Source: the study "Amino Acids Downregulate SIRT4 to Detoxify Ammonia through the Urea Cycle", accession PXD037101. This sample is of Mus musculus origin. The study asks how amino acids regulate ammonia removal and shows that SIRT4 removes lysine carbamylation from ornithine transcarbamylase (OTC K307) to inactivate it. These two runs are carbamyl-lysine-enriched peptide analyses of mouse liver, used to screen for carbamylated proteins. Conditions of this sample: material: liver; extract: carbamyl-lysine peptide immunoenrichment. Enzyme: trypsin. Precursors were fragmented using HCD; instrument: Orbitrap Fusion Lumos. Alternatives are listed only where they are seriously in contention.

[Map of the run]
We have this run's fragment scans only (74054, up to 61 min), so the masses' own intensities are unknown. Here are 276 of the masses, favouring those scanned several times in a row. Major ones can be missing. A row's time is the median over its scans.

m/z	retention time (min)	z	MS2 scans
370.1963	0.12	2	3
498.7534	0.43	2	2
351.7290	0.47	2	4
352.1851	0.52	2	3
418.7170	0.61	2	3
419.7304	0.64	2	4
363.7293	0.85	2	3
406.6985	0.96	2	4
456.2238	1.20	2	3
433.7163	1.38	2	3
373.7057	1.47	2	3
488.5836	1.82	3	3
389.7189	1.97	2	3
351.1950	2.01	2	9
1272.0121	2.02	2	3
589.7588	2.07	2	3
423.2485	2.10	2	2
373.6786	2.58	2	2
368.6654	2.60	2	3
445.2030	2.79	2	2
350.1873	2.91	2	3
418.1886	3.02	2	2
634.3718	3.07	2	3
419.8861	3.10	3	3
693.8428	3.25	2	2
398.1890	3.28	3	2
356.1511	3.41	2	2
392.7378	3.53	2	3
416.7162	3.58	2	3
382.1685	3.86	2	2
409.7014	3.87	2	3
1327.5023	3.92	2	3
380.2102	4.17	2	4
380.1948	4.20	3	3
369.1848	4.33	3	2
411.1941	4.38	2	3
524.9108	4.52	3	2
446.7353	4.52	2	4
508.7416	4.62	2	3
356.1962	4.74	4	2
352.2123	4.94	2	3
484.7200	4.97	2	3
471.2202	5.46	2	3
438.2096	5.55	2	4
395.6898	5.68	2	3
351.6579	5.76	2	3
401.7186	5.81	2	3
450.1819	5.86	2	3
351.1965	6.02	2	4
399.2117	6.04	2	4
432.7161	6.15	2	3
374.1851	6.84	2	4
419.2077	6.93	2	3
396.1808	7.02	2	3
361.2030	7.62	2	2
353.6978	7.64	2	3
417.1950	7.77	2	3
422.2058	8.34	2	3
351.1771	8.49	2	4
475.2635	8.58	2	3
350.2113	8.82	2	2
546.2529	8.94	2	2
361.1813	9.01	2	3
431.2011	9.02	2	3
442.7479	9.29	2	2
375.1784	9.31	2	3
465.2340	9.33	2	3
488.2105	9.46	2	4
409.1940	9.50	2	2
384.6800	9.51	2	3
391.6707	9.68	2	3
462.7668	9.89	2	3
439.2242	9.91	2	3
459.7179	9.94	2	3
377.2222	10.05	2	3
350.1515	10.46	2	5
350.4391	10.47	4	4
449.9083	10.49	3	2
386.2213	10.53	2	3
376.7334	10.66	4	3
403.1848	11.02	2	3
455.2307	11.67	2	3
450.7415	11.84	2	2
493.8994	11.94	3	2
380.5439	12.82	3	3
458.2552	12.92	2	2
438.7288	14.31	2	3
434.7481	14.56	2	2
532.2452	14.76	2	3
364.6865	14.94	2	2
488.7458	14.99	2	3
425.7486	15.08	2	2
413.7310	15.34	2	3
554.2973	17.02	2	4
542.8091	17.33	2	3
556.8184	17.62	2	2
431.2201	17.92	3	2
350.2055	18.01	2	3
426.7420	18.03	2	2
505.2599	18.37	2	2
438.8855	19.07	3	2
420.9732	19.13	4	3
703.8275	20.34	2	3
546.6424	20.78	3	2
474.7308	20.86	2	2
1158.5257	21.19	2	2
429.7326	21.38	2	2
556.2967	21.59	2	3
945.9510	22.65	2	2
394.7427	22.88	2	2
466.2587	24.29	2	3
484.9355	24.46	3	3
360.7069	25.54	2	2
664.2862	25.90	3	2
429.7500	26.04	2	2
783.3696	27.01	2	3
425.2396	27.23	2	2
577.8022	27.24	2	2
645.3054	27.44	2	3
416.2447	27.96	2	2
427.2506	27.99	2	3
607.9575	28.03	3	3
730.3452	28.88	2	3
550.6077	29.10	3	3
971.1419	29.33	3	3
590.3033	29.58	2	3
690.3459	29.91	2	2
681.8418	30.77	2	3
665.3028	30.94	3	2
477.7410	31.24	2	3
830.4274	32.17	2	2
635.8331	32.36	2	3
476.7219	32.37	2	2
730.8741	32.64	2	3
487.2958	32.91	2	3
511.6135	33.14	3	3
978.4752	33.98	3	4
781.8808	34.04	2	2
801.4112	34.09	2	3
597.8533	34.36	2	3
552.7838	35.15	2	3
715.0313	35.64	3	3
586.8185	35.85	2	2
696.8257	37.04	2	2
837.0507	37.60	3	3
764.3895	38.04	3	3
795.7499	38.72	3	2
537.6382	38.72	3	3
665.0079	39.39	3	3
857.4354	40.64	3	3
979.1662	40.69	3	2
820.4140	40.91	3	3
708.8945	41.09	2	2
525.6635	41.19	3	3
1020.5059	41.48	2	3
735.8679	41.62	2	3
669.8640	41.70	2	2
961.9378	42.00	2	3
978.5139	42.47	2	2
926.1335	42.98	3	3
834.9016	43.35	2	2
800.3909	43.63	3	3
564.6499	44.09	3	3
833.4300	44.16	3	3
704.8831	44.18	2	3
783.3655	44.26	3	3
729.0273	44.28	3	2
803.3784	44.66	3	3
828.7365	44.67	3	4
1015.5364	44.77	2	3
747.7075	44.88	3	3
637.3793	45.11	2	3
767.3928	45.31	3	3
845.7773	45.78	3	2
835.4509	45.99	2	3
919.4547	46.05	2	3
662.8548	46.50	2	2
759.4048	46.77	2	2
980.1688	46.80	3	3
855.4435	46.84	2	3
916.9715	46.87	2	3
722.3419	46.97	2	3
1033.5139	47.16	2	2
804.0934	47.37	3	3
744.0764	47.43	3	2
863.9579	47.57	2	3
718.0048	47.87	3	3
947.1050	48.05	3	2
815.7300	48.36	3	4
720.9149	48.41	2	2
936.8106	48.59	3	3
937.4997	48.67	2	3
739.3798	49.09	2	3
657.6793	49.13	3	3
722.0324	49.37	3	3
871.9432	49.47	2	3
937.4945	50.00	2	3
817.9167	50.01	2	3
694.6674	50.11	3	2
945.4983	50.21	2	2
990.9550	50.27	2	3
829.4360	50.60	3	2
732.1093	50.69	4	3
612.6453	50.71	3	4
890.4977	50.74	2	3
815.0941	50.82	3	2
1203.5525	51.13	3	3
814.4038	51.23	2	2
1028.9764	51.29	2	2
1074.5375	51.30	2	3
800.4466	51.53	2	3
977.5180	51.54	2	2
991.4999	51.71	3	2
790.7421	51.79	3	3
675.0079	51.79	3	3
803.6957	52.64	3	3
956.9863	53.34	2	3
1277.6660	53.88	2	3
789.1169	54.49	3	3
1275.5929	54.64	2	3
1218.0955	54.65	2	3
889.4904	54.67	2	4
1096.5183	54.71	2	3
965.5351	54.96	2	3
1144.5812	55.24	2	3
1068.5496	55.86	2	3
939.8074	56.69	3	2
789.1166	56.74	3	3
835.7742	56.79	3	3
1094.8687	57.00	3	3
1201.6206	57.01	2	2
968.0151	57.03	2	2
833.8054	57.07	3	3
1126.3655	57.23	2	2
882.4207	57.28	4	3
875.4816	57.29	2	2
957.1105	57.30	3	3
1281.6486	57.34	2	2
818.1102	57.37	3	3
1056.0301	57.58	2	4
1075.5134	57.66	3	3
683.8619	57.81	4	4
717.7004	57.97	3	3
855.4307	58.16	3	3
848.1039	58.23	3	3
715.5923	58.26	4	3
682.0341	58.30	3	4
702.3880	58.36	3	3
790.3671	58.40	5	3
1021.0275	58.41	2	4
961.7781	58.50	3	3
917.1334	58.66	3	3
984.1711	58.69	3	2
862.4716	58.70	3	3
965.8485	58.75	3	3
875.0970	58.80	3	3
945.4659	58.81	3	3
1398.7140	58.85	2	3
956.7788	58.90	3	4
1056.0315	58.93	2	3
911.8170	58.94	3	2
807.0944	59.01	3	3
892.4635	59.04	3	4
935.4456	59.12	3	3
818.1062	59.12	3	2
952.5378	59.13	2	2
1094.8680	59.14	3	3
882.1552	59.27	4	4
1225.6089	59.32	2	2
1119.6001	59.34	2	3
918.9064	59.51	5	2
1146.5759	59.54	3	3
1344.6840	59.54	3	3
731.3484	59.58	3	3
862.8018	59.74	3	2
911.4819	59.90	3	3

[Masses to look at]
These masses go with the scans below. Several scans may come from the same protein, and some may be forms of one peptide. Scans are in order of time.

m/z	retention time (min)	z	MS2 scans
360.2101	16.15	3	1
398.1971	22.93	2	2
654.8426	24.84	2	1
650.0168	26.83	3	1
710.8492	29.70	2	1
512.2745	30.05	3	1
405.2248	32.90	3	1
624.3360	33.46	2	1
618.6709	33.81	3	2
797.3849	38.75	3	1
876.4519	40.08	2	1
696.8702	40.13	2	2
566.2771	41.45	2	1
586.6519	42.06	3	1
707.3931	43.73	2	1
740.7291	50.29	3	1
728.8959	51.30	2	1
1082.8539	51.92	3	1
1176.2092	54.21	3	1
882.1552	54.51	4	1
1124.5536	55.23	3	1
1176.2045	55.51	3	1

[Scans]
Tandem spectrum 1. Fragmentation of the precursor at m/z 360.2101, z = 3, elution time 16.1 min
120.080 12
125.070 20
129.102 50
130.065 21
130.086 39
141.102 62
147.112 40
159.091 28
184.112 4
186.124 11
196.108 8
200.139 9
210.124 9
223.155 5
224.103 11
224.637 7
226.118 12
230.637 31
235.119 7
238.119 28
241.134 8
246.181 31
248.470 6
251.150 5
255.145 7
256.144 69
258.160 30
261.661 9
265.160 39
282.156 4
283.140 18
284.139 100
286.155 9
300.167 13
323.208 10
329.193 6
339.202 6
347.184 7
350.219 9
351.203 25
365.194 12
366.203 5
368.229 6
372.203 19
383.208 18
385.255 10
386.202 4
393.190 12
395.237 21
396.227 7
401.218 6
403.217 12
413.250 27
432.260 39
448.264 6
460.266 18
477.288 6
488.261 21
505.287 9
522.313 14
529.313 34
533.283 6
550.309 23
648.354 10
What each peak is: y1-18 = 129.102; y1 = 147.112; y4^2+ = 265.160; y1-17 = 130.086; y3 = 432.260; y4 = 529.313; y2 = 246.181; imm(W) = 159.091; b3 = 413.250; b4 = 550.309; b3-18 = 395.237; b2-17 = 283.140; internal PWV = 383.208; a4 = 522.313; b2 = 300.167; internal NIH = 365.194; a3 = 385.255; b3-17 = 396.227; b4-17 = 533.283; b2-18 = 282.156
ID: K[Carbamidomethyl]NIHPWVK 50% / [Carbamidomethyl]-KNIHPWVK 40%
Same sequence; the site is what is uncertain.

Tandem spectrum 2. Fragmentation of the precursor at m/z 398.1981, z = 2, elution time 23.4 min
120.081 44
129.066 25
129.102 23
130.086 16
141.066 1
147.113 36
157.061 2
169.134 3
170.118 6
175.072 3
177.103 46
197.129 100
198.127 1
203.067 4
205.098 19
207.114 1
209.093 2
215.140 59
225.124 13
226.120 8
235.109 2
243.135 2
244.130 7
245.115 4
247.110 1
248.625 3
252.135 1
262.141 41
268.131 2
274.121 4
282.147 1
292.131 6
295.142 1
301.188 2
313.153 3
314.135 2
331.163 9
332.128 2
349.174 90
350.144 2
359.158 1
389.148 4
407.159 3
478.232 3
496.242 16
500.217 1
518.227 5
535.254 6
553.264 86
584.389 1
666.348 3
What each peak is: y3 = 349.174; y5 = 553.264; a2 = 215.140; internal GF-28 = 177.103; imm(F) = 120.081; y2 = 262.141; y1 = 147.113; y1-18 = 129.102; internal GF = 205.098; y1-17 = 130.086; y4 = 496.242; b2-18 = 225.124; y3-18 = 331.163; y2-18 = 244.130; y5-18 = 535.254; internal GFS = 292.131; internal SD = 203.067; internal GFS-18 = 274.121; y2-17 = 245.115; internal GFSD = 407.159; y4-18 = 478.232; y4^2+ = 248.625; y6 = 666.348; internal SD-28 = 175.072; internal FS = 235.109; y5-18^2+ = 268.131; b2 = 243.135; internal FS-28 = 207.114; b3-18 = 282.147
ID: EIGFSDK 99%

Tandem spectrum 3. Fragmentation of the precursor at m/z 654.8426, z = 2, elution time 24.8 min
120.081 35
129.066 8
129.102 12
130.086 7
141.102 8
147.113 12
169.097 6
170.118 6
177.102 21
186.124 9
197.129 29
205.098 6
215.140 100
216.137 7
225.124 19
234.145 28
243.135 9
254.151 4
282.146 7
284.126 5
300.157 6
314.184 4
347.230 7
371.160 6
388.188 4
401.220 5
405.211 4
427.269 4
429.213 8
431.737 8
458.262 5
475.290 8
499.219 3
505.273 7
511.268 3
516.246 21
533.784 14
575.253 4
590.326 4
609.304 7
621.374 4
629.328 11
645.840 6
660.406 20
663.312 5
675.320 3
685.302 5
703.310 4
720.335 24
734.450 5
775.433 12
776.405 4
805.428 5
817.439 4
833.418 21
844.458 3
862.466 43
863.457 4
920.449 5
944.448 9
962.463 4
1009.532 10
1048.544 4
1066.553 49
Compared with scan 2, the neutral mass is about 513.29 Da heavier. The peaks in common include that scan's b2 and y1. Moved by the same mass, divided by the ion's charge: that scan's y2 to 775.433 (y6 here), y3 to 862.466 (y7 here), y4 to 1009.532 (y8 here), y4^2+ to 505.273 (y8^2+ here), y5 to 1066.553 (y9 here).
What each peak is: a2 = 215.140; y9 = 1066.553; y7 = 862.466; imm(F) = 120.081; y2 = 234.145; internal GF-28 = 177.102; b5-18 = 516.246; y5 = 660.406; b2-18 = 225.124; y9^2+ = 533.784; y1 = 147.113; y1-18 = 129.102; y6 = 775.433; y8 = 1009.532; b8-18 = 944.448; b2 = 243.135; y4 = 475.290; b4-18 = 429.213; y7^2+ = 431.737; y1-17 = 130.086; y8^2+ = 505.273; b3-18 = 282.146; y2-18 = 216.137; y3 = 347.230; p-18^2+ = 645.840; b3 = 300.157; internal GF = 205.098; y4-17 = 458.262; b8 = 962.463; y9-18 = 1048.544; y10^2+ = 590.326; internal K[Carbamidomethyl]QI = 427.269; internal K[Carbamidomethyl]Q = 314.184; y7-18 = 844.458
ID: EIGFSDK[Carbamidomethyl]QISK 75%

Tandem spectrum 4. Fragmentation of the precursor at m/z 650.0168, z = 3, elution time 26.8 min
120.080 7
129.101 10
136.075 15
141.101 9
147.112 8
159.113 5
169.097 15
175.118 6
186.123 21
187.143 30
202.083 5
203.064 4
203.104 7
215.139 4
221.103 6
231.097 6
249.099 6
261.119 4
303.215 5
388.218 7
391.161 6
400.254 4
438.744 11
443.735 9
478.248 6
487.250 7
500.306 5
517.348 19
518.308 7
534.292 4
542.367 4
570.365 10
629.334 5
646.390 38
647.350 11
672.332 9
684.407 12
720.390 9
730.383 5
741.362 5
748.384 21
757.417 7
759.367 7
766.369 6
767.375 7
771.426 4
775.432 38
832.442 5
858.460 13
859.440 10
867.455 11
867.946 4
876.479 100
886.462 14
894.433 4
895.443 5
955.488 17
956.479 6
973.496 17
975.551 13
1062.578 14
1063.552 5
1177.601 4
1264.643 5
What each peak is: y7 = 876.479; y6 = 775.432; y5 = 646.390; a2 = 187.143; y4 = 517.348; b9-18 = 955.488; b9 = 973.496; y9 = 1062.578; b8 = 886.462; y7-18 = 858.460; y8 = 975.551; b6 = 684.407; y15^2+ = 867.455; y7^2+ = 438.744; y7-17 = 859.440; y1-18 = 129.101; b5 = 570.365; b8^2+ = 443.735; y1 = 147.112; internal TE-28 = 203.104; b9^2+ = 487.250; y6^2+ = 388.218; y6-18 = 757.417; internal TE = 231.097; b9-17 = 956.479; y14-17^2+ = 766.369; b9-18^2+ = 478.248; y11 = 1264.643; internal NS = 202.083; y2 = 303.215; y10 = 1177.601; b3 = 400.254; b7 = 771.426; internal SD = 203.064; b2 = 215.139; a5 = 542.367
ID: TLK[Carbamidomethyl]GLNSDSVTEETLRK 70%

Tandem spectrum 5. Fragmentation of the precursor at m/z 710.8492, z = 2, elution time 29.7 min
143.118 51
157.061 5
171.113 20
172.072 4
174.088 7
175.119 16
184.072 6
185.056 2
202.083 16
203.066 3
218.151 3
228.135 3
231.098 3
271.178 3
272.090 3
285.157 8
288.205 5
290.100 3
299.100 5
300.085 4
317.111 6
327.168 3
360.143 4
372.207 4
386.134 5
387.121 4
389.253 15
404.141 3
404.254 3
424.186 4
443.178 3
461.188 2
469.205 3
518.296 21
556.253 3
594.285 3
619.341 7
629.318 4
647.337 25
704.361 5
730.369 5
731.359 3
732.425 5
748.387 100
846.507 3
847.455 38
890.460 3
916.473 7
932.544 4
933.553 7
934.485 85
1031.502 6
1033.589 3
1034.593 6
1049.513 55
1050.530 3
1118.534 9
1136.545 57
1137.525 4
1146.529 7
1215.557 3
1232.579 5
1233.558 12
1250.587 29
What each peak is: y6 = 748.387; y8 = 934.485; y10 = 1136.545; y9 = 1049.513; a2 = 143.118; y7 = 847.455; y11 = 1250.587; y5 = 647.337; y4 = 518.296; b2 = 171.113; internal NS = 202.083; y1 = 175.119; y3 = 389.253; y11-17 = 1233.558; y10-18 = 1118.534; b3 = 285.157; internal NS-28 = 174.088; y8-18 = 916.473; internal NSD = 317.111; y9-18 = 1031.502; internal NS-18 = 184.072; internal NSD-18 = 299.100; y11-18 = 1232.579; y2 = 288.205; y6-18 = 730.369; internal TEE = 360.143; internal SDS-18 = 272.090; internal TE = 231.098; internal NSDS = 404.141; internal LN = 228.135; y2-17 = 271.178; y6-17 = 731.359; b5-18 = 469.205; internal SD = 203.066; internal SDS = 290.100; internal TEET = 461.188; internal SD-18 = 185.056
ID: GLNSDSVTEETLR 99%
Apparently also in the isolation window: GNNTTSLLSQSVAK, 2+, precursor 710.38. Ions: b2 = 172.072; y2 = 218.151; y4 = 404.254; y6 = 619.341; y7 = 732.425; y9 = 932.544; y10 = 1033.589

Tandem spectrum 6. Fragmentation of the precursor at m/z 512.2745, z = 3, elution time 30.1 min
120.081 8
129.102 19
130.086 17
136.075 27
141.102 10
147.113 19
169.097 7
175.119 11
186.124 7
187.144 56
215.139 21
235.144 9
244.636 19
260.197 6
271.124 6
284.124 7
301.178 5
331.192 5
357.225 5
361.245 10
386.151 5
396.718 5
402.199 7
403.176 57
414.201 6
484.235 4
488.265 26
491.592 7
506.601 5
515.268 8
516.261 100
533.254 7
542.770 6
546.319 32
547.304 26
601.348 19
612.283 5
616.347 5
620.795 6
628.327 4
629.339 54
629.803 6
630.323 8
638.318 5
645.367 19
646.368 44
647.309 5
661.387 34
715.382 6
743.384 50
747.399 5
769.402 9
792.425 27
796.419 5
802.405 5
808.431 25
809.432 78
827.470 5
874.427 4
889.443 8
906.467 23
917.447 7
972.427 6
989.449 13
What each peak is: b4 = 516.261; b3 = 403.176; internal TL-28 = 187.144; b5 = 629.339; b6 = 743.384; y5 = 661.387; y6 = 792.425; a4 = 488.265; y7 = 906.467; internal TL = 215.139; a5 = 601.348; y1 = 147.113; y1-18 = 129.102; y1-17 = 130.086; b8 = 989.449; y3 = 361.245; y7-17 = 889.443; internal DK[Carbamidomethyl]T = 402.199; b2-17 = 271.124; b10-17^2+ = 629.803; b8-17 = 972.427; y2 = 260.197; p-17^3+ = 506.601; y6^2+ = 396.718; b3-17 = 386.151; y5^2+ = 331.192; b10^2+ = 638.318; b7 = 874.427
ID: MRDILNMDK[Carbamidomethyl]TLK 90%

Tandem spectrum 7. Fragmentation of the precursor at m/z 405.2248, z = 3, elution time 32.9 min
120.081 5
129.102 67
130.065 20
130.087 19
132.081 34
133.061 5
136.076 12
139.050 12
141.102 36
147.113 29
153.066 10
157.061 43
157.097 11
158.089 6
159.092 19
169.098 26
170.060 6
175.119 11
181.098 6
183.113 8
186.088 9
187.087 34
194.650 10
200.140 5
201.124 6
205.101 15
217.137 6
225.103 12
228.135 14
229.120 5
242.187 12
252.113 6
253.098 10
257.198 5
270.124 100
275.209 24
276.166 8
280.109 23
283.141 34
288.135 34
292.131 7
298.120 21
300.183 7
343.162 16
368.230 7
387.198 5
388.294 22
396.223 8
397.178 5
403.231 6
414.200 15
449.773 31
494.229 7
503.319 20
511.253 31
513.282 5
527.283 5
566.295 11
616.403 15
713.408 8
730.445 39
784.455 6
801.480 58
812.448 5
What each peak is: y1-18 = 129.102; y7 = 801.480; y6 = 730.445; internal PAN = 283.141; a2 = 288.135; y8^2+ = 449.773; internal PANLD = 511.253; y1 = 147.113; y2 = 275.209; y3 = 388.294; b2-18 = 298.120; y4 = 503.319; y1-17 = 130.087; imm(W) = 159.092; internal NLD = 343.162; y5 = 616.403; internal ANLD = 414.200; y3^2+ = 194.650; internal PANL = 396.223; y8^3+ = 300.183; y7-17 = 784.455; y2-18 = 257.198
ID: EWPANLDLKK 99%

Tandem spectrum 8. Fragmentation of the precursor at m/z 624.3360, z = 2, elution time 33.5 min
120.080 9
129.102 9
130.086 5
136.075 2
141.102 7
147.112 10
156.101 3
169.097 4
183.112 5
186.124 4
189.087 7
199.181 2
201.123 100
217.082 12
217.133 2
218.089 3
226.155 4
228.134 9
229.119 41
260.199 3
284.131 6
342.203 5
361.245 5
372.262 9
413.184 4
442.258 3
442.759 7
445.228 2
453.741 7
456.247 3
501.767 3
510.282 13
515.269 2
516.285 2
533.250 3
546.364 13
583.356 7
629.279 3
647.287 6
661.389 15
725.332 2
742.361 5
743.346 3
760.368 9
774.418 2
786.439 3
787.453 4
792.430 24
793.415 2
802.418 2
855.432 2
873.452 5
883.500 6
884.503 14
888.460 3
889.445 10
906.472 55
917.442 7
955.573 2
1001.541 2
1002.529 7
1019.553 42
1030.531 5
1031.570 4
Against scan 6, the neutral mass is about 287.14 Da lighter. Shared peaks include scan 6's y1, y2, y3, y5, y6 and y7. Shifted by that mass: scan 6's b4 to 229.119 (b2 here), b5 to 342.203 (b3 here), b6 to 456.247 (b4 here).
What each peak is: a2 = 201.123; y7 = 906.472; y8 = 1019.553; b2 = 229.119; y6 = 792.430; y5 = 661.389; y4 = 546.364; y8^2+ = 510.282; y1 = 147.112; y7-17 = 889.445; y1-18 = 129.102; internal LN = 228.134; y7^2+ = 453.741; y8-17 = 1002.529; y1-17 = 130.086; y3 = 361.245; b3 = 342.203; y7-18 = 888.460; b4 = 456.247; y2 = 260.199; y8-17^2+ = 501.767; y8-18 = 1001.541; y6-18 = 774.418; y7-17^2+ = 445.228
ID: DILNMDK[Carbamidomethyl]TLK 90%

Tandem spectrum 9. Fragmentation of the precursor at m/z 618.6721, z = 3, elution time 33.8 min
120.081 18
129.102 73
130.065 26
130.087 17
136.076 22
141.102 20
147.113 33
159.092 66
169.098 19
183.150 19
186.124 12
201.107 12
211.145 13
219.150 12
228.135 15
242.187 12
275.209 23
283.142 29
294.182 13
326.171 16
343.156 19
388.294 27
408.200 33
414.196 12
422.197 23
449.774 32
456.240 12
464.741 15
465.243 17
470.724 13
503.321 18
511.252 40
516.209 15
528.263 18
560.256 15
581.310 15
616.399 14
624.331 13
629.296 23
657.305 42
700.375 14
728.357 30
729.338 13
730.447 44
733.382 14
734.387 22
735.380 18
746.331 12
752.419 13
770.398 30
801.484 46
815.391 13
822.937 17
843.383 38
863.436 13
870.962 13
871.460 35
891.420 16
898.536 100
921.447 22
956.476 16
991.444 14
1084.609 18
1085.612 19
Against scan 7, this peptide measures about 640.34 Da heavier. The peaks in common include scan 7's y1, y2, y3, y4, y5, y6, y7 and y8^2+.
What each peak is: y8 = 898.536; y1-18 = 129.102; imm(W) = 159.092; y7 = 801.484; y6 = 730.447; internal PMNK[Carbamidomethyl]E = 657.305; internal PANLD = 511.252; internal PMNK[Carbamidomethyl]EW = 843.383; y1 = 147.113; y8^2+ = 449.774; b6 = 770.398; internal PAN = 283.142; y3 = 388.294; y2 = 275.209; a2 = 183.150; y9 M+1 = 1085.612; y4 = 503.321; internal PMNK[Carbamidomethyl] = 528.263; y9 = 1084.609; y1-17 = 130.087; b7 = 956.476; y5 = 616.399; b2 = 211.145; y14^2+ = 870.962
ID: LPMNK[Carbamidomethyl]EWPANLDLKK 70%

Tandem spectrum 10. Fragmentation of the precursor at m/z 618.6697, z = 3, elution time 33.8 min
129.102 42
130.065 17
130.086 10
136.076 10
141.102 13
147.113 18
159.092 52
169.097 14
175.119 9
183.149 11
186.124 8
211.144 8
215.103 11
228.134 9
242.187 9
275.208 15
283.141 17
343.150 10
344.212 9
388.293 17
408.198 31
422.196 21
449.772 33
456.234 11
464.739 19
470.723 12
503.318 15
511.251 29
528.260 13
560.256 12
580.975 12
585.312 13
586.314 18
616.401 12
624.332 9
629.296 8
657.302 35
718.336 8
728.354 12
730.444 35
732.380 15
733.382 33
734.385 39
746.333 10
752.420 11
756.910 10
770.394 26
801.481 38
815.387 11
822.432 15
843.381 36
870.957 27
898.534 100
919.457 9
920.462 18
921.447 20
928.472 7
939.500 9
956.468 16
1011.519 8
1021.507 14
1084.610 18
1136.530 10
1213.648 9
Against scan 7, the neutral mass is about 640.33 Da heavier. Recurring here: that scan's y1, y2, y3, y4, y5, y6, y7 and y8^2+.
What each peak is: y8 = 898.534; imm(W) = 159.092; y1-18 = 129.102; y7 = 801.481; internal PMNK[Carbamidomethyl]EW = 843.381; internal PMNK[Carbamidomethyl]E = 657.302; y6 = 730.444; y8^2+ = 449.772; internal PANLD = 511.251; y14^2+ = 870.957; b6 = 770.394; y9 = 1084.610; y1 = 147.113; internal PAN = 283.141; y3 = 388.293; b7 = 956.468; y2 = 275.208; y4 = 503.318; y13^2+ = 822.432; internal PA = 169.097; internal PMNK[Carbamidomethyl] = 528.260; internal PA-28 = 141.102; y14^3+ = 580.975; y5 = 616.401; a2 = 183.149; b4 = 456.234; y12^2+ = 756.910; y1-17 = 130.086; internal PANLDL = 624.332; y10 = 1213.648; internal NL = 228.134; internal LK = 242.187; b2 = 211.144; a7 = 928.472
ID: LPMNK[Carbamidomethyl]EWPANLDLKK 90%

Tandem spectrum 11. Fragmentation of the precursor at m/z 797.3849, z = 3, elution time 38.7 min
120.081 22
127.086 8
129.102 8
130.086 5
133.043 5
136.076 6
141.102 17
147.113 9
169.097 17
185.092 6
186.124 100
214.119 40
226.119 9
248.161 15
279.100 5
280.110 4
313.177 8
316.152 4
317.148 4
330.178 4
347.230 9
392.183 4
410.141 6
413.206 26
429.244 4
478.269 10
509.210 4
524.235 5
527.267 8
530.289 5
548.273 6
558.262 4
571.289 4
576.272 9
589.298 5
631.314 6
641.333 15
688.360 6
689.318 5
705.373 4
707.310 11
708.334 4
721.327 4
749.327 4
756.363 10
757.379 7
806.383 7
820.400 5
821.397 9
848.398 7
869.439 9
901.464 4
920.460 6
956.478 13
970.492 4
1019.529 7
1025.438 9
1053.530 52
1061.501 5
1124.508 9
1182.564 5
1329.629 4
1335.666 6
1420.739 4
What each peak is: a2 = 186.124; y9 = 1053.530; b2 = 214.119; internal PSLD = 413.206; imm(F) = 120.081; y5 = 641.333; y2 = 248.161; y8 = 956.478; internal PSLDYM = 707.310; y6 = 756.363; y4 = 478.269; y1 = 147.113; y3 = 347.230; y7 = 869.439; y1-18 = 129.102; y9^2+ = 527.267; internal PS = 185.092; imm(Y) = 136.076; internal DYM = 410.141; y10 = 1182.564; b10 = 1061.501; internal DY = 279.100; y1-17 = 130.086; imm(C(cam)) = 133.043; internal SLD = 316.152; internal VSGK[Carbamidomethyl] = 429.244; internal SGK[Carbamidomethyl] = 330.178; internal LDY = 392.183; internal DYMV = 509.210; b9 = 901.464; y11 = 1329.629
ID: NVVSGK[Carbamidomethyl]TSAC[Carbamidomethyl]FEPSLDYMVTK 65%

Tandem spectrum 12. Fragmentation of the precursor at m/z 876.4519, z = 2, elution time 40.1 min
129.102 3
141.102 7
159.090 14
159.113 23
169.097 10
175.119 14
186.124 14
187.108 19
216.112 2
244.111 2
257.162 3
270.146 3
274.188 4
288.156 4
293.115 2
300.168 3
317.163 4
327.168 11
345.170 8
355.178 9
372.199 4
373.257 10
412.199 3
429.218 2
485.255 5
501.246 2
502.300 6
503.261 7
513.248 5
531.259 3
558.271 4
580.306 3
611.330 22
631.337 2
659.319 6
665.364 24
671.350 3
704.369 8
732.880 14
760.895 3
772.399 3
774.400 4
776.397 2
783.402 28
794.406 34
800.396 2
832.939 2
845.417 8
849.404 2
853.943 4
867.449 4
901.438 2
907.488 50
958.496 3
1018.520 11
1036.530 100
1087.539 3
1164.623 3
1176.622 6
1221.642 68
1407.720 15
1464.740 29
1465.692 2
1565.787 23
What each peak is: y8 = 1036.530; y9 = 1221.642; y7 = 907.488; y6 = 794.406; y11 = 1464.740; y12^2+ = 783.402; y5 = 665.364; a2 = 159.113; y12 = 1565.787; y9^2+ = 611.330; b2 = 187.108; y10 = 1407.720; y11^2+ = 732.880; y1 = 175.119; imm(W) = 159.090; b4-18 = 327.168; y8-18 = 1018.520; y3 = 373.257; b2-18 = 169.097; y10^2+ = 704.369; b7 = 845.417; a5 = 503.261; y4 = 502.300; b5-18 = 513.248; y12-18^2+ = 774.400; b3 = 288.156; p-18^2+ = 867.449; y2 = 274.188; internal GWK[Carbamidomethyl]E = 558.271; b8 = 958.496; b3-18 = 270.146; b9 = 1087.539; y2-17 = 257.162; b5 = 531.259; y6-18 = 776.397; internal GW-28 = 216.112; y13^2+ = 832.939; internal WK[Carbamidomethyl]E = 501.246; internal GW = 244.111; internal EY = 293.115
ID: SVTGWK[Carbamidomethyl]EIEYEVVR 90%

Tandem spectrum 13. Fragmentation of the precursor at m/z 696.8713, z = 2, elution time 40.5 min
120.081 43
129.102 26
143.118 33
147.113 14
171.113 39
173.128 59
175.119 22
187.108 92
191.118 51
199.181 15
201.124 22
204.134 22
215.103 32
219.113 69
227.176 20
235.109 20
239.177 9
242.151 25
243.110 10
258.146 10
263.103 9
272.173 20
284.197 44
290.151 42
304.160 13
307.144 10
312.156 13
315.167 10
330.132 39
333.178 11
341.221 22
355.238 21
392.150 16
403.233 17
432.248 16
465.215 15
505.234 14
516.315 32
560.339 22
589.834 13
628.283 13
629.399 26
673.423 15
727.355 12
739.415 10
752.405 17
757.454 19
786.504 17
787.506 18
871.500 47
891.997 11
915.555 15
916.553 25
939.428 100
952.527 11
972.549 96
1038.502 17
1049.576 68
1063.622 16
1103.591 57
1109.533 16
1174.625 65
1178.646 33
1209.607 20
What each peak is: y8 = 972.549; b2 = 219.113; y10 = 1174.625; y9 = 1103.591; a2 = 191.118; y7 = 871.500; imm(F) = 120.081; b3 = 290.151; y4 = 516.315; y5 = 629.399; y1 = 175.119; y6 = 757.454; y3 = 403.233; y2 = 304.160
ID: AFAMTNQILVER 99%
Apparently also in the isolation window: AVLLLQNQC[Carbamidomethyl]PSITEHIPR, 3+, precursor 697.05. Ions: b2 = 171.113; y2 = 272.173; b3 = 284.197; y6 = 752.405; y8 = 952.527; y9 = 1049.576; y10 = 1209.607

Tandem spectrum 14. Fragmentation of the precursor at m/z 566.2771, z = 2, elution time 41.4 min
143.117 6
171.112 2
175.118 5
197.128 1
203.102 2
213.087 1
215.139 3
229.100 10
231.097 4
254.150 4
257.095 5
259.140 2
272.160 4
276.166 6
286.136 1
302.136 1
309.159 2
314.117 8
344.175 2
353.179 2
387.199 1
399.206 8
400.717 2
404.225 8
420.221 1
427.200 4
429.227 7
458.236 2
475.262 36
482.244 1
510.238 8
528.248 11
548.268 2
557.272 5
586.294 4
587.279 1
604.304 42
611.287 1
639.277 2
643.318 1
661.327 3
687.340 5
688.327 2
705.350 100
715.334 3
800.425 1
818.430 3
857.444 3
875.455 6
What each peak is: y6 = 705.350; y5 = 604.304; y4 = 475.262; b5 = 528.248; a2 = 229.100; y3 = 404.225; b3 = 314.117; b5-18 = 510.238; a4 = 399.206; y8-18^2+ = 429.227; internal LG-28 = 143.117; y2 = 276.166; y8 = 875.455; b2 = 257.095; y1 = 175.118; p-18^2+ = 557.272; y6-18 = 687.340; b4 = 427.200; internal GLT = 272.160; y5-18 = 586.294; internal GLT-18 = 254.150; internal TE = 231.097; y8-18 = 857.444; y7 = 818.430; internal LT = 215.139; b6-18 = 639.277; y6-17 = 688.327; y7-18^2+ = 400.717; y6-18^2+ = 344.175; y2-17 = 259.140; y6^2+ = 353.179; internal TE-28 = 203.102; internal LG = 171.112; y4-17 = 458.236; internal TE-18 = 213.087; y3-17 = 387.199; internal LT-18 = 197.128; internal TEA = 302.136; y7-18 = 800.425; y5-17 = 587.279
ID: C[Pyro-carbamidomethyl]LGLTEAQTR 75%

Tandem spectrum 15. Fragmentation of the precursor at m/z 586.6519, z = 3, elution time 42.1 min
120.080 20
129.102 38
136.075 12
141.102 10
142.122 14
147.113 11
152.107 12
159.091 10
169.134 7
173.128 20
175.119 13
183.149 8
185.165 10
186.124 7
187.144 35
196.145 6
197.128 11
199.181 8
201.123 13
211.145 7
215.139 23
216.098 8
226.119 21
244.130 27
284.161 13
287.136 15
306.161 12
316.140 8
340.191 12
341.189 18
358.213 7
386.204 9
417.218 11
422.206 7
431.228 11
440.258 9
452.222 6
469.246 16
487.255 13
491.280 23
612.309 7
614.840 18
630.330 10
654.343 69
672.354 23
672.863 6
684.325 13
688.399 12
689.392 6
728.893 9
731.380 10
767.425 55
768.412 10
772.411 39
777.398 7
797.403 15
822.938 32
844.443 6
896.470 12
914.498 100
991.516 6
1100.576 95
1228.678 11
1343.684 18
What each peak is: y6 = 914.498; y7 = 1100.576; y4 = 654.343; y5 = 767.425; y11^2+ = 772.411; a2 = 187.144; y12^2+ = 822.938; internal DK = 244.130; y9^2+ = 672.354; y3 = 491.280; b2 = 215.139; imm(F) = 120.080; internal SI-28 = 173.128; y8^2+ = 614.840; y9 = 1343.684; b8-18^2+ = 487.255; internal SI = 201.123; b3-18 = 284.161; y1 = 175.119; imm(Y) = 136.075; y2 = 306.161; y8 = 1228.678; b2-18 = 197.128; imm(W) = 159.091; y10^2+ = 728.893; b8 = 991.516
ID: LTSIDKWFLYK[Carbamidomethyl]MR 90%

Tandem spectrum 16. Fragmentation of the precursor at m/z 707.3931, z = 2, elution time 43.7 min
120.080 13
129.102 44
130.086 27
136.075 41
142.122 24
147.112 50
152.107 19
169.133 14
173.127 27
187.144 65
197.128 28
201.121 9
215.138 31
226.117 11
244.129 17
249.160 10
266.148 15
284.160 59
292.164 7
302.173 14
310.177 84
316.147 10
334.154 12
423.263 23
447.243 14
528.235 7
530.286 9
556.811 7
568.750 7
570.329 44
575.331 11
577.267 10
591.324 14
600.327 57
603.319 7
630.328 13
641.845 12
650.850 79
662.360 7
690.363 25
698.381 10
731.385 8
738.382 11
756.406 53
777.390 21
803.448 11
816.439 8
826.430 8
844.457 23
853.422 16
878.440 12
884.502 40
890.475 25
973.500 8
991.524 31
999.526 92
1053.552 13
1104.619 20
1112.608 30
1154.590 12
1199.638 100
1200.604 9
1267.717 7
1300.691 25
Relative to scan 15, this peptide measures about 344.16 Da lighter. Recurring here: scan 15's b2 and b8. Moved by the same mass: scan 15's y3 to 147.112 (y1 here), y4 to 310.177 (y2 here), y5 to 423.263 (y3 here), y6 to 570.329 (y4 here), y7 to 756.406 (y5 here).
What each peak is: y9 = 1199.638; y7 = 999.526; y2 = 310.177; y10^2+ = 650.850; a2 = 187.144; b3-18 = 284.160; y9^2+ = 600.327; y5 = 756.406; y1 = 147.112; y1-18 = 129.102; y4 = 570.329; imm(Y) = 136.075; y6 = 884.502; b8 = 991.524; b2 = 215.138; y8 = 1112.608; b2-18 = 197.128; y1-17 = 130.086; internal SI-28 = 173.127; y10 = 1300.691; b7 = 844.457; y3 = 423.263; b9 = 1104.619; internal DK = 244.129; y9-18^2+ = 591.324; internal WFL = 447.243; b3 = 302.173; imm(F) = 120.080; internal WF = 334.154; y10-18^2+ = 641.845; internal KWFL = 575.331; p-18^2+ = 698.381; b5 = 530.286; internal SI = 201.121; b8-18 = 973.500; y8^2+ = 556.811; y2-18 = 292.164
ID: LTSIDKWFLYK 99%

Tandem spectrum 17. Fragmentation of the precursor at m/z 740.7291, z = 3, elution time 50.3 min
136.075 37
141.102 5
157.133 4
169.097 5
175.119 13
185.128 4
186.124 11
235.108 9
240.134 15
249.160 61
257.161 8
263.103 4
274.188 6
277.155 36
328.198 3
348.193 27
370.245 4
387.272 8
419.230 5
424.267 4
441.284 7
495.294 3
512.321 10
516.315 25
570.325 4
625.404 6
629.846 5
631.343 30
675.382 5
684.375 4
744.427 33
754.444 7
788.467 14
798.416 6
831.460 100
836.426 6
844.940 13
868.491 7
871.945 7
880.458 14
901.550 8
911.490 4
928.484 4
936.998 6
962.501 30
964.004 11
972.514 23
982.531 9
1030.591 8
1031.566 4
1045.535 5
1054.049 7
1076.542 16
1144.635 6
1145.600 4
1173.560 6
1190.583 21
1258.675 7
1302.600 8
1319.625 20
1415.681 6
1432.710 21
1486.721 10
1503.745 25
What each peak is: y7 = 831.460; a2 = 249.160; imm(Y) = 136.075; b2 = 277.155; y6 = 744.427; y5 = 631.343; y8 = 962.501; b3 = 348.193; y4 = 516.315; y13 = 1503.745; y17^2+ = 972.514; y12 = 1432.710; y10 = 1190.583; y11 = 1319.625; y9 = 1076.542; y15^2+ = 880.458; b7 = 788.467; y14^2+ = 844.940; y1 = 175.119; y17-17^2+ = 964.004; y13-17 = 1486.721; internal YA = 235.108; y11-17 = 1302.600; b9 = 1030.591; b8 = 901.550; y2-17 = 257.161; y3 = 387.272; y15-17^2+ = 871.945; y18^2+ = 1054.049; b11 = 1258.675; internal AIAK[Carbamidomethyl] = 441.284; y16^2+ = 936.998; y10-17 = 1173.560; b10 = 1144.635; y12-17 = 1415.681; y2 = 274.188; y14-17^2+ = 836.426; internal YAIA = 419.230; b11^2+ = 629.846; y18-17^2+ = 1045.535; internal AI-28 = 157.133; internal AI = 185.128; y3-17 = 370.245; y16-17^2+ = 928.484; internal AK[Carbamidomethyl]A = 328.198
ID: IYAIAK[Carbamidomethyl]ALENNMSLDEIVR 90%

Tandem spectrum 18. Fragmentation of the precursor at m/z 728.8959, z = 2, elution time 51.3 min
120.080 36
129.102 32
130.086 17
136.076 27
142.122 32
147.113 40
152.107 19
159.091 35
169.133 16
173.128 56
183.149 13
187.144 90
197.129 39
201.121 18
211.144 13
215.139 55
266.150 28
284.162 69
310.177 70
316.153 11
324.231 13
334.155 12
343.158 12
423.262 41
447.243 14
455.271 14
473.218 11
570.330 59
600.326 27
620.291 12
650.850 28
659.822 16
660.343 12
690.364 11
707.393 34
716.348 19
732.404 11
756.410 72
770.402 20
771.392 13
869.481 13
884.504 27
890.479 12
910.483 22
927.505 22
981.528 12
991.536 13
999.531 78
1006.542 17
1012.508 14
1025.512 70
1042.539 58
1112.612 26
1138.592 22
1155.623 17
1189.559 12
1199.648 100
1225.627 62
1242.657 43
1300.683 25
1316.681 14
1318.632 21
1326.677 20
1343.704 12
Against scan 16, the neutral mass is about 43.01 Da heavier. Shared peaks include that scan's b2, y1, y2, y3, y4 and y5. Shifted by that mass: scan 16's y6 to 927.505, y7 to 1042.539, y8 to 1155.623, y9 to 1242.657, y10 to 1343.704.
What each peak is: a2 = 187.144; y5 = 756.410; y7-17 = 1025.512; y2 = 310.177; b3-18 = 284.162; y9-17 = 1225.627; y4 = 570.330; y7 = 1042.539; b2 = 215.139; y9 = 1242.657; y3 = 423.262; y1 = 147.113; b2-18 = 197.129; imm(F) = 120.080; imm(W) = 159.091; y1-18 = 129.102; imm(Y) = 136.076; y8-17 = 1138.592; y6-17 = 910.483; y6 = 927.505; y10-17 = 1326.677; y1-17 = 130.086; y8 = 1155.623; internal WFL = 447.243; internal WF = 334.155; y10 = 1343.704; internal DK[Carbamyl]W = 473.218; internal SID = 316.153
ID: LTSIDK[Carbamyl]WFLYK 90%

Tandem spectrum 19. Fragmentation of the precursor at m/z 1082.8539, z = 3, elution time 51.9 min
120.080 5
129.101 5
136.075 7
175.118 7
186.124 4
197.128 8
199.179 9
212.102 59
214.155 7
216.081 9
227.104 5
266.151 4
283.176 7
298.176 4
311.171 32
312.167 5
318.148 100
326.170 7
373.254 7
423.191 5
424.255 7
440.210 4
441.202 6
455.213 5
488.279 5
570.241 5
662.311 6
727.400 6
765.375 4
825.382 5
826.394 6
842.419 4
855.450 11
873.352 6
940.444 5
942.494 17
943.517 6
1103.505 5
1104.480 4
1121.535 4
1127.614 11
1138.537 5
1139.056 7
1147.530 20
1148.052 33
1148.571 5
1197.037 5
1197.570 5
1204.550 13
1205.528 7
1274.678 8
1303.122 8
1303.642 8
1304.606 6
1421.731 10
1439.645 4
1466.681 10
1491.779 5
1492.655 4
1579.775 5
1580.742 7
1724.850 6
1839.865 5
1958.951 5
What each peak is: y10 = 1204.550; y12 = 1466.681; y11 = 1303.642; y22^2+ = 1303.122; imm(Y) = 136.075; a2 = 214.155; y7 = 826.394; b4-17 = 441.202; y14-18 = 1724.850; y13 = 1579.775; y8 = 940.444; y5-18^2+ = 312.167; y1-18 = 129.101; y9 = 1103.505; y15-18 = 1839.865; b4-18 = 440.210; y19^2+ = 1121.535; b8 = 842.419
ID: QIDTLAAEYPSVTN[Deamidated]YLYVTYNGQEHDIK 75%

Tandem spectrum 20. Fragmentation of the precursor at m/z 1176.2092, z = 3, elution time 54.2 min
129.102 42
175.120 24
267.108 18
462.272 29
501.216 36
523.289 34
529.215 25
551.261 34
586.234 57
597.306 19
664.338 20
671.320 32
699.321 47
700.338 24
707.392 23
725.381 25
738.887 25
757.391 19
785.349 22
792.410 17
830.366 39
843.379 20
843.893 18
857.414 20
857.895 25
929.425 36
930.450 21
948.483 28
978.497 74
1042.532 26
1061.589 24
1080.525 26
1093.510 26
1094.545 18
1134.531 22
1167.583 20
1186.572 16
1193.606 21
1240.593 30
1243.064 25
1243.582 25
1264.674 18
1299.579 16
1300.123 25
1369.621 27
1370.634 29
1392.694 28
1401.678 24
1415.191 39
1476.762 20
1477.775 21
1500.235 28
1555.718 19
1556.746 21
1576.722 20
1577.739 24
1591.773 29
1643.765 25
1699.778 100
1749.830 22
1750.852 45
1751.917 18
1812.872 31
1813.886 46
What each peak is: y15 = 1699.778; y8 = 978.497; b5 = 586.234; b6 = 699.321; y16 M+1 = 1813.886; b7 = 830.366; a4 = 501.216; b8 = 929.425; a6 = 671.320; y16 = 1812.872; y10 = 1240.593; y11 M+1 = 1370.634; y4 = 462.272; y11 = 1369.621; b9 = 1042.532; y9 = 1093.510; b4 = 529.215; y1 = 175.120; b14 M+1 = 1577.739; b21-18^2+ = 1134.531; b14 = 1576.722; y13 = 1555.718; y7 = 792.410
ID: FDEHGIMVLGC[Carbamidomethyl]GPYHIGSSVEFDWC[Carbamidomethyl]AVSSIR with an M+1 precursor 99%

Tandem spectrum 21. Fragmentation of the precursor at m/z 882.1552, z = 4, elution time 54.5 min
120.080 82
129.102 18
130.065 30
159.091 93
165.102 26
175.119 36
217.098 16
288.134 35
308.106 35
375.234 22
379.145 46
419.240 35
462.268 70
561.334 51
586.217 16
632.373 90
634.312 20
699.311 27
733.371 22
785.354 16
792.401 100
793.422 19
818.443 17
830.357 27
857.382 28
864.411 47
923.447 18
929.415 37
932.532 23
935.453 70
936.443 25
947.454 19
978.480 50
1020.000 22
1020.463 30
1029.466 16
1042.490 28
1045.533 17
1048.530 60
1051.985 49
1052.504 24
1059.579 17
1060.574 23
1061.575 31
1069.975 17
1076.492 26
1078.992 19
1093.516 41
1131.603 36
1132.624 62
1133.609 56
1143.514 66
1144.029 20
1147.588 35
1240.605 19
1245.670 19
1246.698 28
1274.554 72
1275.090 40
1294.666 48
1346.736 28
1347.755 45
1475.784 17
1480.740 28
What each peak is: y7 = 792.401; imm(W) = 159.091; y6 = 632.373; imm(F) = 120.080; b23^2+ = 1274.554; y4 = 462.268; b21^2+ = 1143.514; y5 = 561.334; y8 = 978.480; y9 = 1093.516; b8 = 929.415; y1 = 175.119; b19-18^2+ = 1020.463; b9 = 1042.490; b15^2+ = 857.382; b7 = 830.357; b6 = 699.311; y9-17 = 1076.492; y3 = 375.234; b20^2+ = 1078.992; b20-18^2+ = 1069.975; b5 = 586.217; b19^2+ = 1029.466
ID: FDEHGIMVLGC[Carbamidomethyl]GPYHIGSSVEFDWC[Carbamidomethyl]AVSSIR 99%
Apparently also in the isolation window: FC[Carbamidomethyl]ALNWENQSVFVLAMVDEDKK, 3+, precursor 881.76. Ions: b2 = 308.106; b3 = 379.145; y6 = 733.371; y7 = 864.411; y8 = 935.453; y9 = 1048.530; y11 = 1294.666

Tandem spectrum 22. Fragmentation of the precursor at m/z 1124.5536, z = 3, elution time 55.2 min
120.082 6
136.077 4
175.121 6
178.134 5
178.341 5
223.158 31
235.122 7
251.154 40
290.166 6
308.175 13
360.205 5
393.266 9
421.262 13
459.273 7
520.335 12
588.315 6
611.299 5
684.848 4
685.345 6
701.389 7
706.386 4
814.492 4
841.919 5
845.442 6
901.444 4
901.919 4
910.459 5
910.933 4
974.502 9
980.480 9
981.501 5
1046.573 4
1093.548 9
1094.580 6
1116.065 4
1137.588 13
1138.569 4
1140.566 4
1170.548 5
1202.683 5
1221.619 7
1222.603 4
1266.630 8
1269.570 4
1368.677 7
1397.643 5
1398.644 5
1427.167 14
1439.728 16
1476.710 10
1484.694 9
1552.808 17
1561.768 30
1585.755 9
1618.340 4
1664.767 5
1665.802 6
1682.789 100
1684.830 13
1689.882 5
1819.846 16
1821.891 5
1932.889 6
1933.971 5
What each peak is: y14 = 1682.789; b2 = 251.154; a2 = 223.158; b14 = 1552.808; b13 = 1439.728; y15 = 1819.846; y9 = 1137.588; b3 = 308.175; b4 = 421.262; b5 = 520.335; b10 = 1093.548; y13 = 1585.755; y12 = 1484.694; y8 = 974.502; b9 = 980.480; a4 = 393.266; y10 = 1266.630; b11 = 1221.619; y4 = 459.273; y6 = 701.389; internal HP = 235.122; b12 = 1368.677; y1 = 175.121; y5 = 588.315; imm(F) = 120.082; b3-18 = 290.166; b12^2+ M+1 = 685.345; b15^2+ = 845.442; y14-17 = 1665.802; y14-18 = 1664.767; b11^2+ = 611.299; y11 M+1 = 1398.644; y11 = 1397.643; y3 = 360.205; b15 = 1689.882; y14^2+ = 841.919; y7 = 814.492; b12^2+ = 684.848; imm(Y) = 136.077; y15-18^2+ = 901.444; b7 = 706.386; y15-17^2+ = 901.919
ID: HLGIVGEC[Carbamidomethyl]NIQFALHPTSMEYC[Carbamidomethyl]IIEVNAR 99%

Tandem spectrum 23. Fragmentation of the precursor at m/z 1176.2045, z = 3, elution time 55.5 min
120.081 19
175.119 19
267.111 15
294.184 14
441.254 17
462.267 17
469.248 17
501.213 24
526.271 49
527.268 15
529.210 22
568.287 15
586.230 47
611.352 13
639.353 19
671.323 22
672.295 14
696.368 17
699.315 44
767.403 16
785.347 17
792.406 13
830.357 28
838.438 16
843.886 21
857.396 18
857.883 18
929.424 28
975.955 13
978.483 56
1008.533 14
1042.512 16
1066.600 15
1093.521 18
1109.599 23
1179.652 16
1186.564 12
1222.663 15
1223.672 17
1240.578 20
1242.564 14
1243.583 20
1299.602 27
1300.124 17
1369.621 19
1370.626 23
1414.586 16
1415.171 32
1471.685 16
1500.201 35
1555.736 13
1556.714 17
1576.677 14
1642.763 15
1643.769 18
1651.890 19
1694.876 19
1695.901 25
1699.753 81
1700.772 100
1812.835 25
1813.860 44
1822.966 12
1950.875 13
What each peak is: y15 = 1699.753; y8 = 978.483; b5 = 586.230; b6 = 699.315; b8 = 929.424; b7 = 830.357; y16 = 1812.835; a4 = 501.213; y11 M+1 = 1370.626; a6 = 671.323; b4 = 529.210; y10 = 1240.578; y11 = 1369.621; imm(F) = 120.081; y1 = 175.119; y9 = 1093.521; y14 M+1 = 1643.769; b15^2+ = 857.396; y4 = 462.267; b9 = 1042.512; y14 = 1642.763; internal PYHIG = 568.287; y22^2+ = 1242.564; b14 = 1576.677; y7 = 792.406; y13 = 1555.736
ID: FDEHGIMVLGC[Carbamidomethyl]GPYHIGSSVEFDWC[Carbamidomethyl]AVSSIR with an M+1 precursor 99%

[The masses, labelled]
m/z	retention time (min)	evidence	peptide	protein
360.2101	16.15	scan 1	K[Carbamidomethyl]NIHPWVK (site uncertain)	Cps1
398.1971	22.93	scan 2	EIGFSDK	Cps1
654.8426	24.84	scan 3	EIGFSDK[Carbamidomethyl]QISK (uncertain)	Cps1, if the peptide is right
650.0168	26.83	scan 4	TLK[Carbamidomethyl]GLNSDSVTEETLRK (uncertain)	Cps1, if the peptide is right
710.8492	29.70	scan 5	GLNSDSVTEETLR	Cps1
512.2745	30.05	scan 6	MRDILNMDK[Carbamidomethyl]TLK	Cps1
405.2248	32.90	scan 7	EWPANLDLKK	Cps1
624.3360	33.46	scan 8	DILNMDK[Carbamidomethyl]TLK	Cps1
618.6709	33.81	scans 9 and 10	LPMNK[Carbamidomethyl]EWPANLDLKK	Cps1
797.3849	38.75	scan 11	NVVSGK[Carbamidomethyl]TSAC[Carbamidomethyl]FEPSLDYMVTK (uncertain)	Cps1, if the peptide is right
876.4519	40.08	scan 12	SVTGWK[Carbamidomethyl]EIEYEVVR	Cps1
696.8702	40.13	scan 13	AFAMTNQILVER	Cps1
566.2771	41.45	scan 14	C[Pyro-carbamidomethyl]LGLTEAQTR (uncertain)	Cps1, if the peptide is right
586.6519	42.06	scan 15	LTSIDKWFLYK[Carbamidomethyl]MR	Cps1
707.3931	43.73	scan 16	LTSIDKWFLYK	Cps1
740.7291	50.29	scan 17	IYAIAK[Carbamidomethyl]ALENNMSLDEIVR	Cps1
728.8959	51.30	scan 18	LTSIDK[Carbamyl]WFLYK	Cps1
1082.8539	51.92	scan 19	QIDTLAAEYPSVTN[Deamidated]YLYVTYNGQEHDIK (uncertain)	Cps1, if the peptide is right
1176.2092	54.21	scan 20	FDEHGIMVLGC[Carbamidomethyl]GPYHIGSSVEFDWC[Carbamidomethyl]AVSSIR with an M+1 precursor	Cps1
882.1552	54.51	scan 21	FDEHGIMVLGC[Carbamidomethyl]GPYHIGSSVEFDWC[Carbamidomethyl]AVSSIR	Cps1
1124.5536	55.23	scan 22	HLGIVGEC[Carbamidomethyl]NIQFALHPTSMEYC[Carbamidomethyl]IIEVNAR	Cps1
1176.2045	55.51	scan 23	FDEHGIMVLGC[Carbamidomethyl]GPYHIGSSVEFDWC[Carbamidomethyl]AVSSIR with an M+1 precursor	Cps1

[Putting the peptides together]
- Scans 1, 2, 5, 6, 7, 8, 10, 12, 13, 15, 16, 17, 18, 20, 21, 22 and 23: 14 peptides of Carbamoyl-phosphate synthase [ammonia], mitochondrial (Cps1, Q8C196). These scans cover residues 613-638, 690-718, 827-841, 851-905, 909-915, 935-942 and 971-1001 of its 1500 residues. Scans 3, 4, 9, 11, 14 and 19 may belong here too.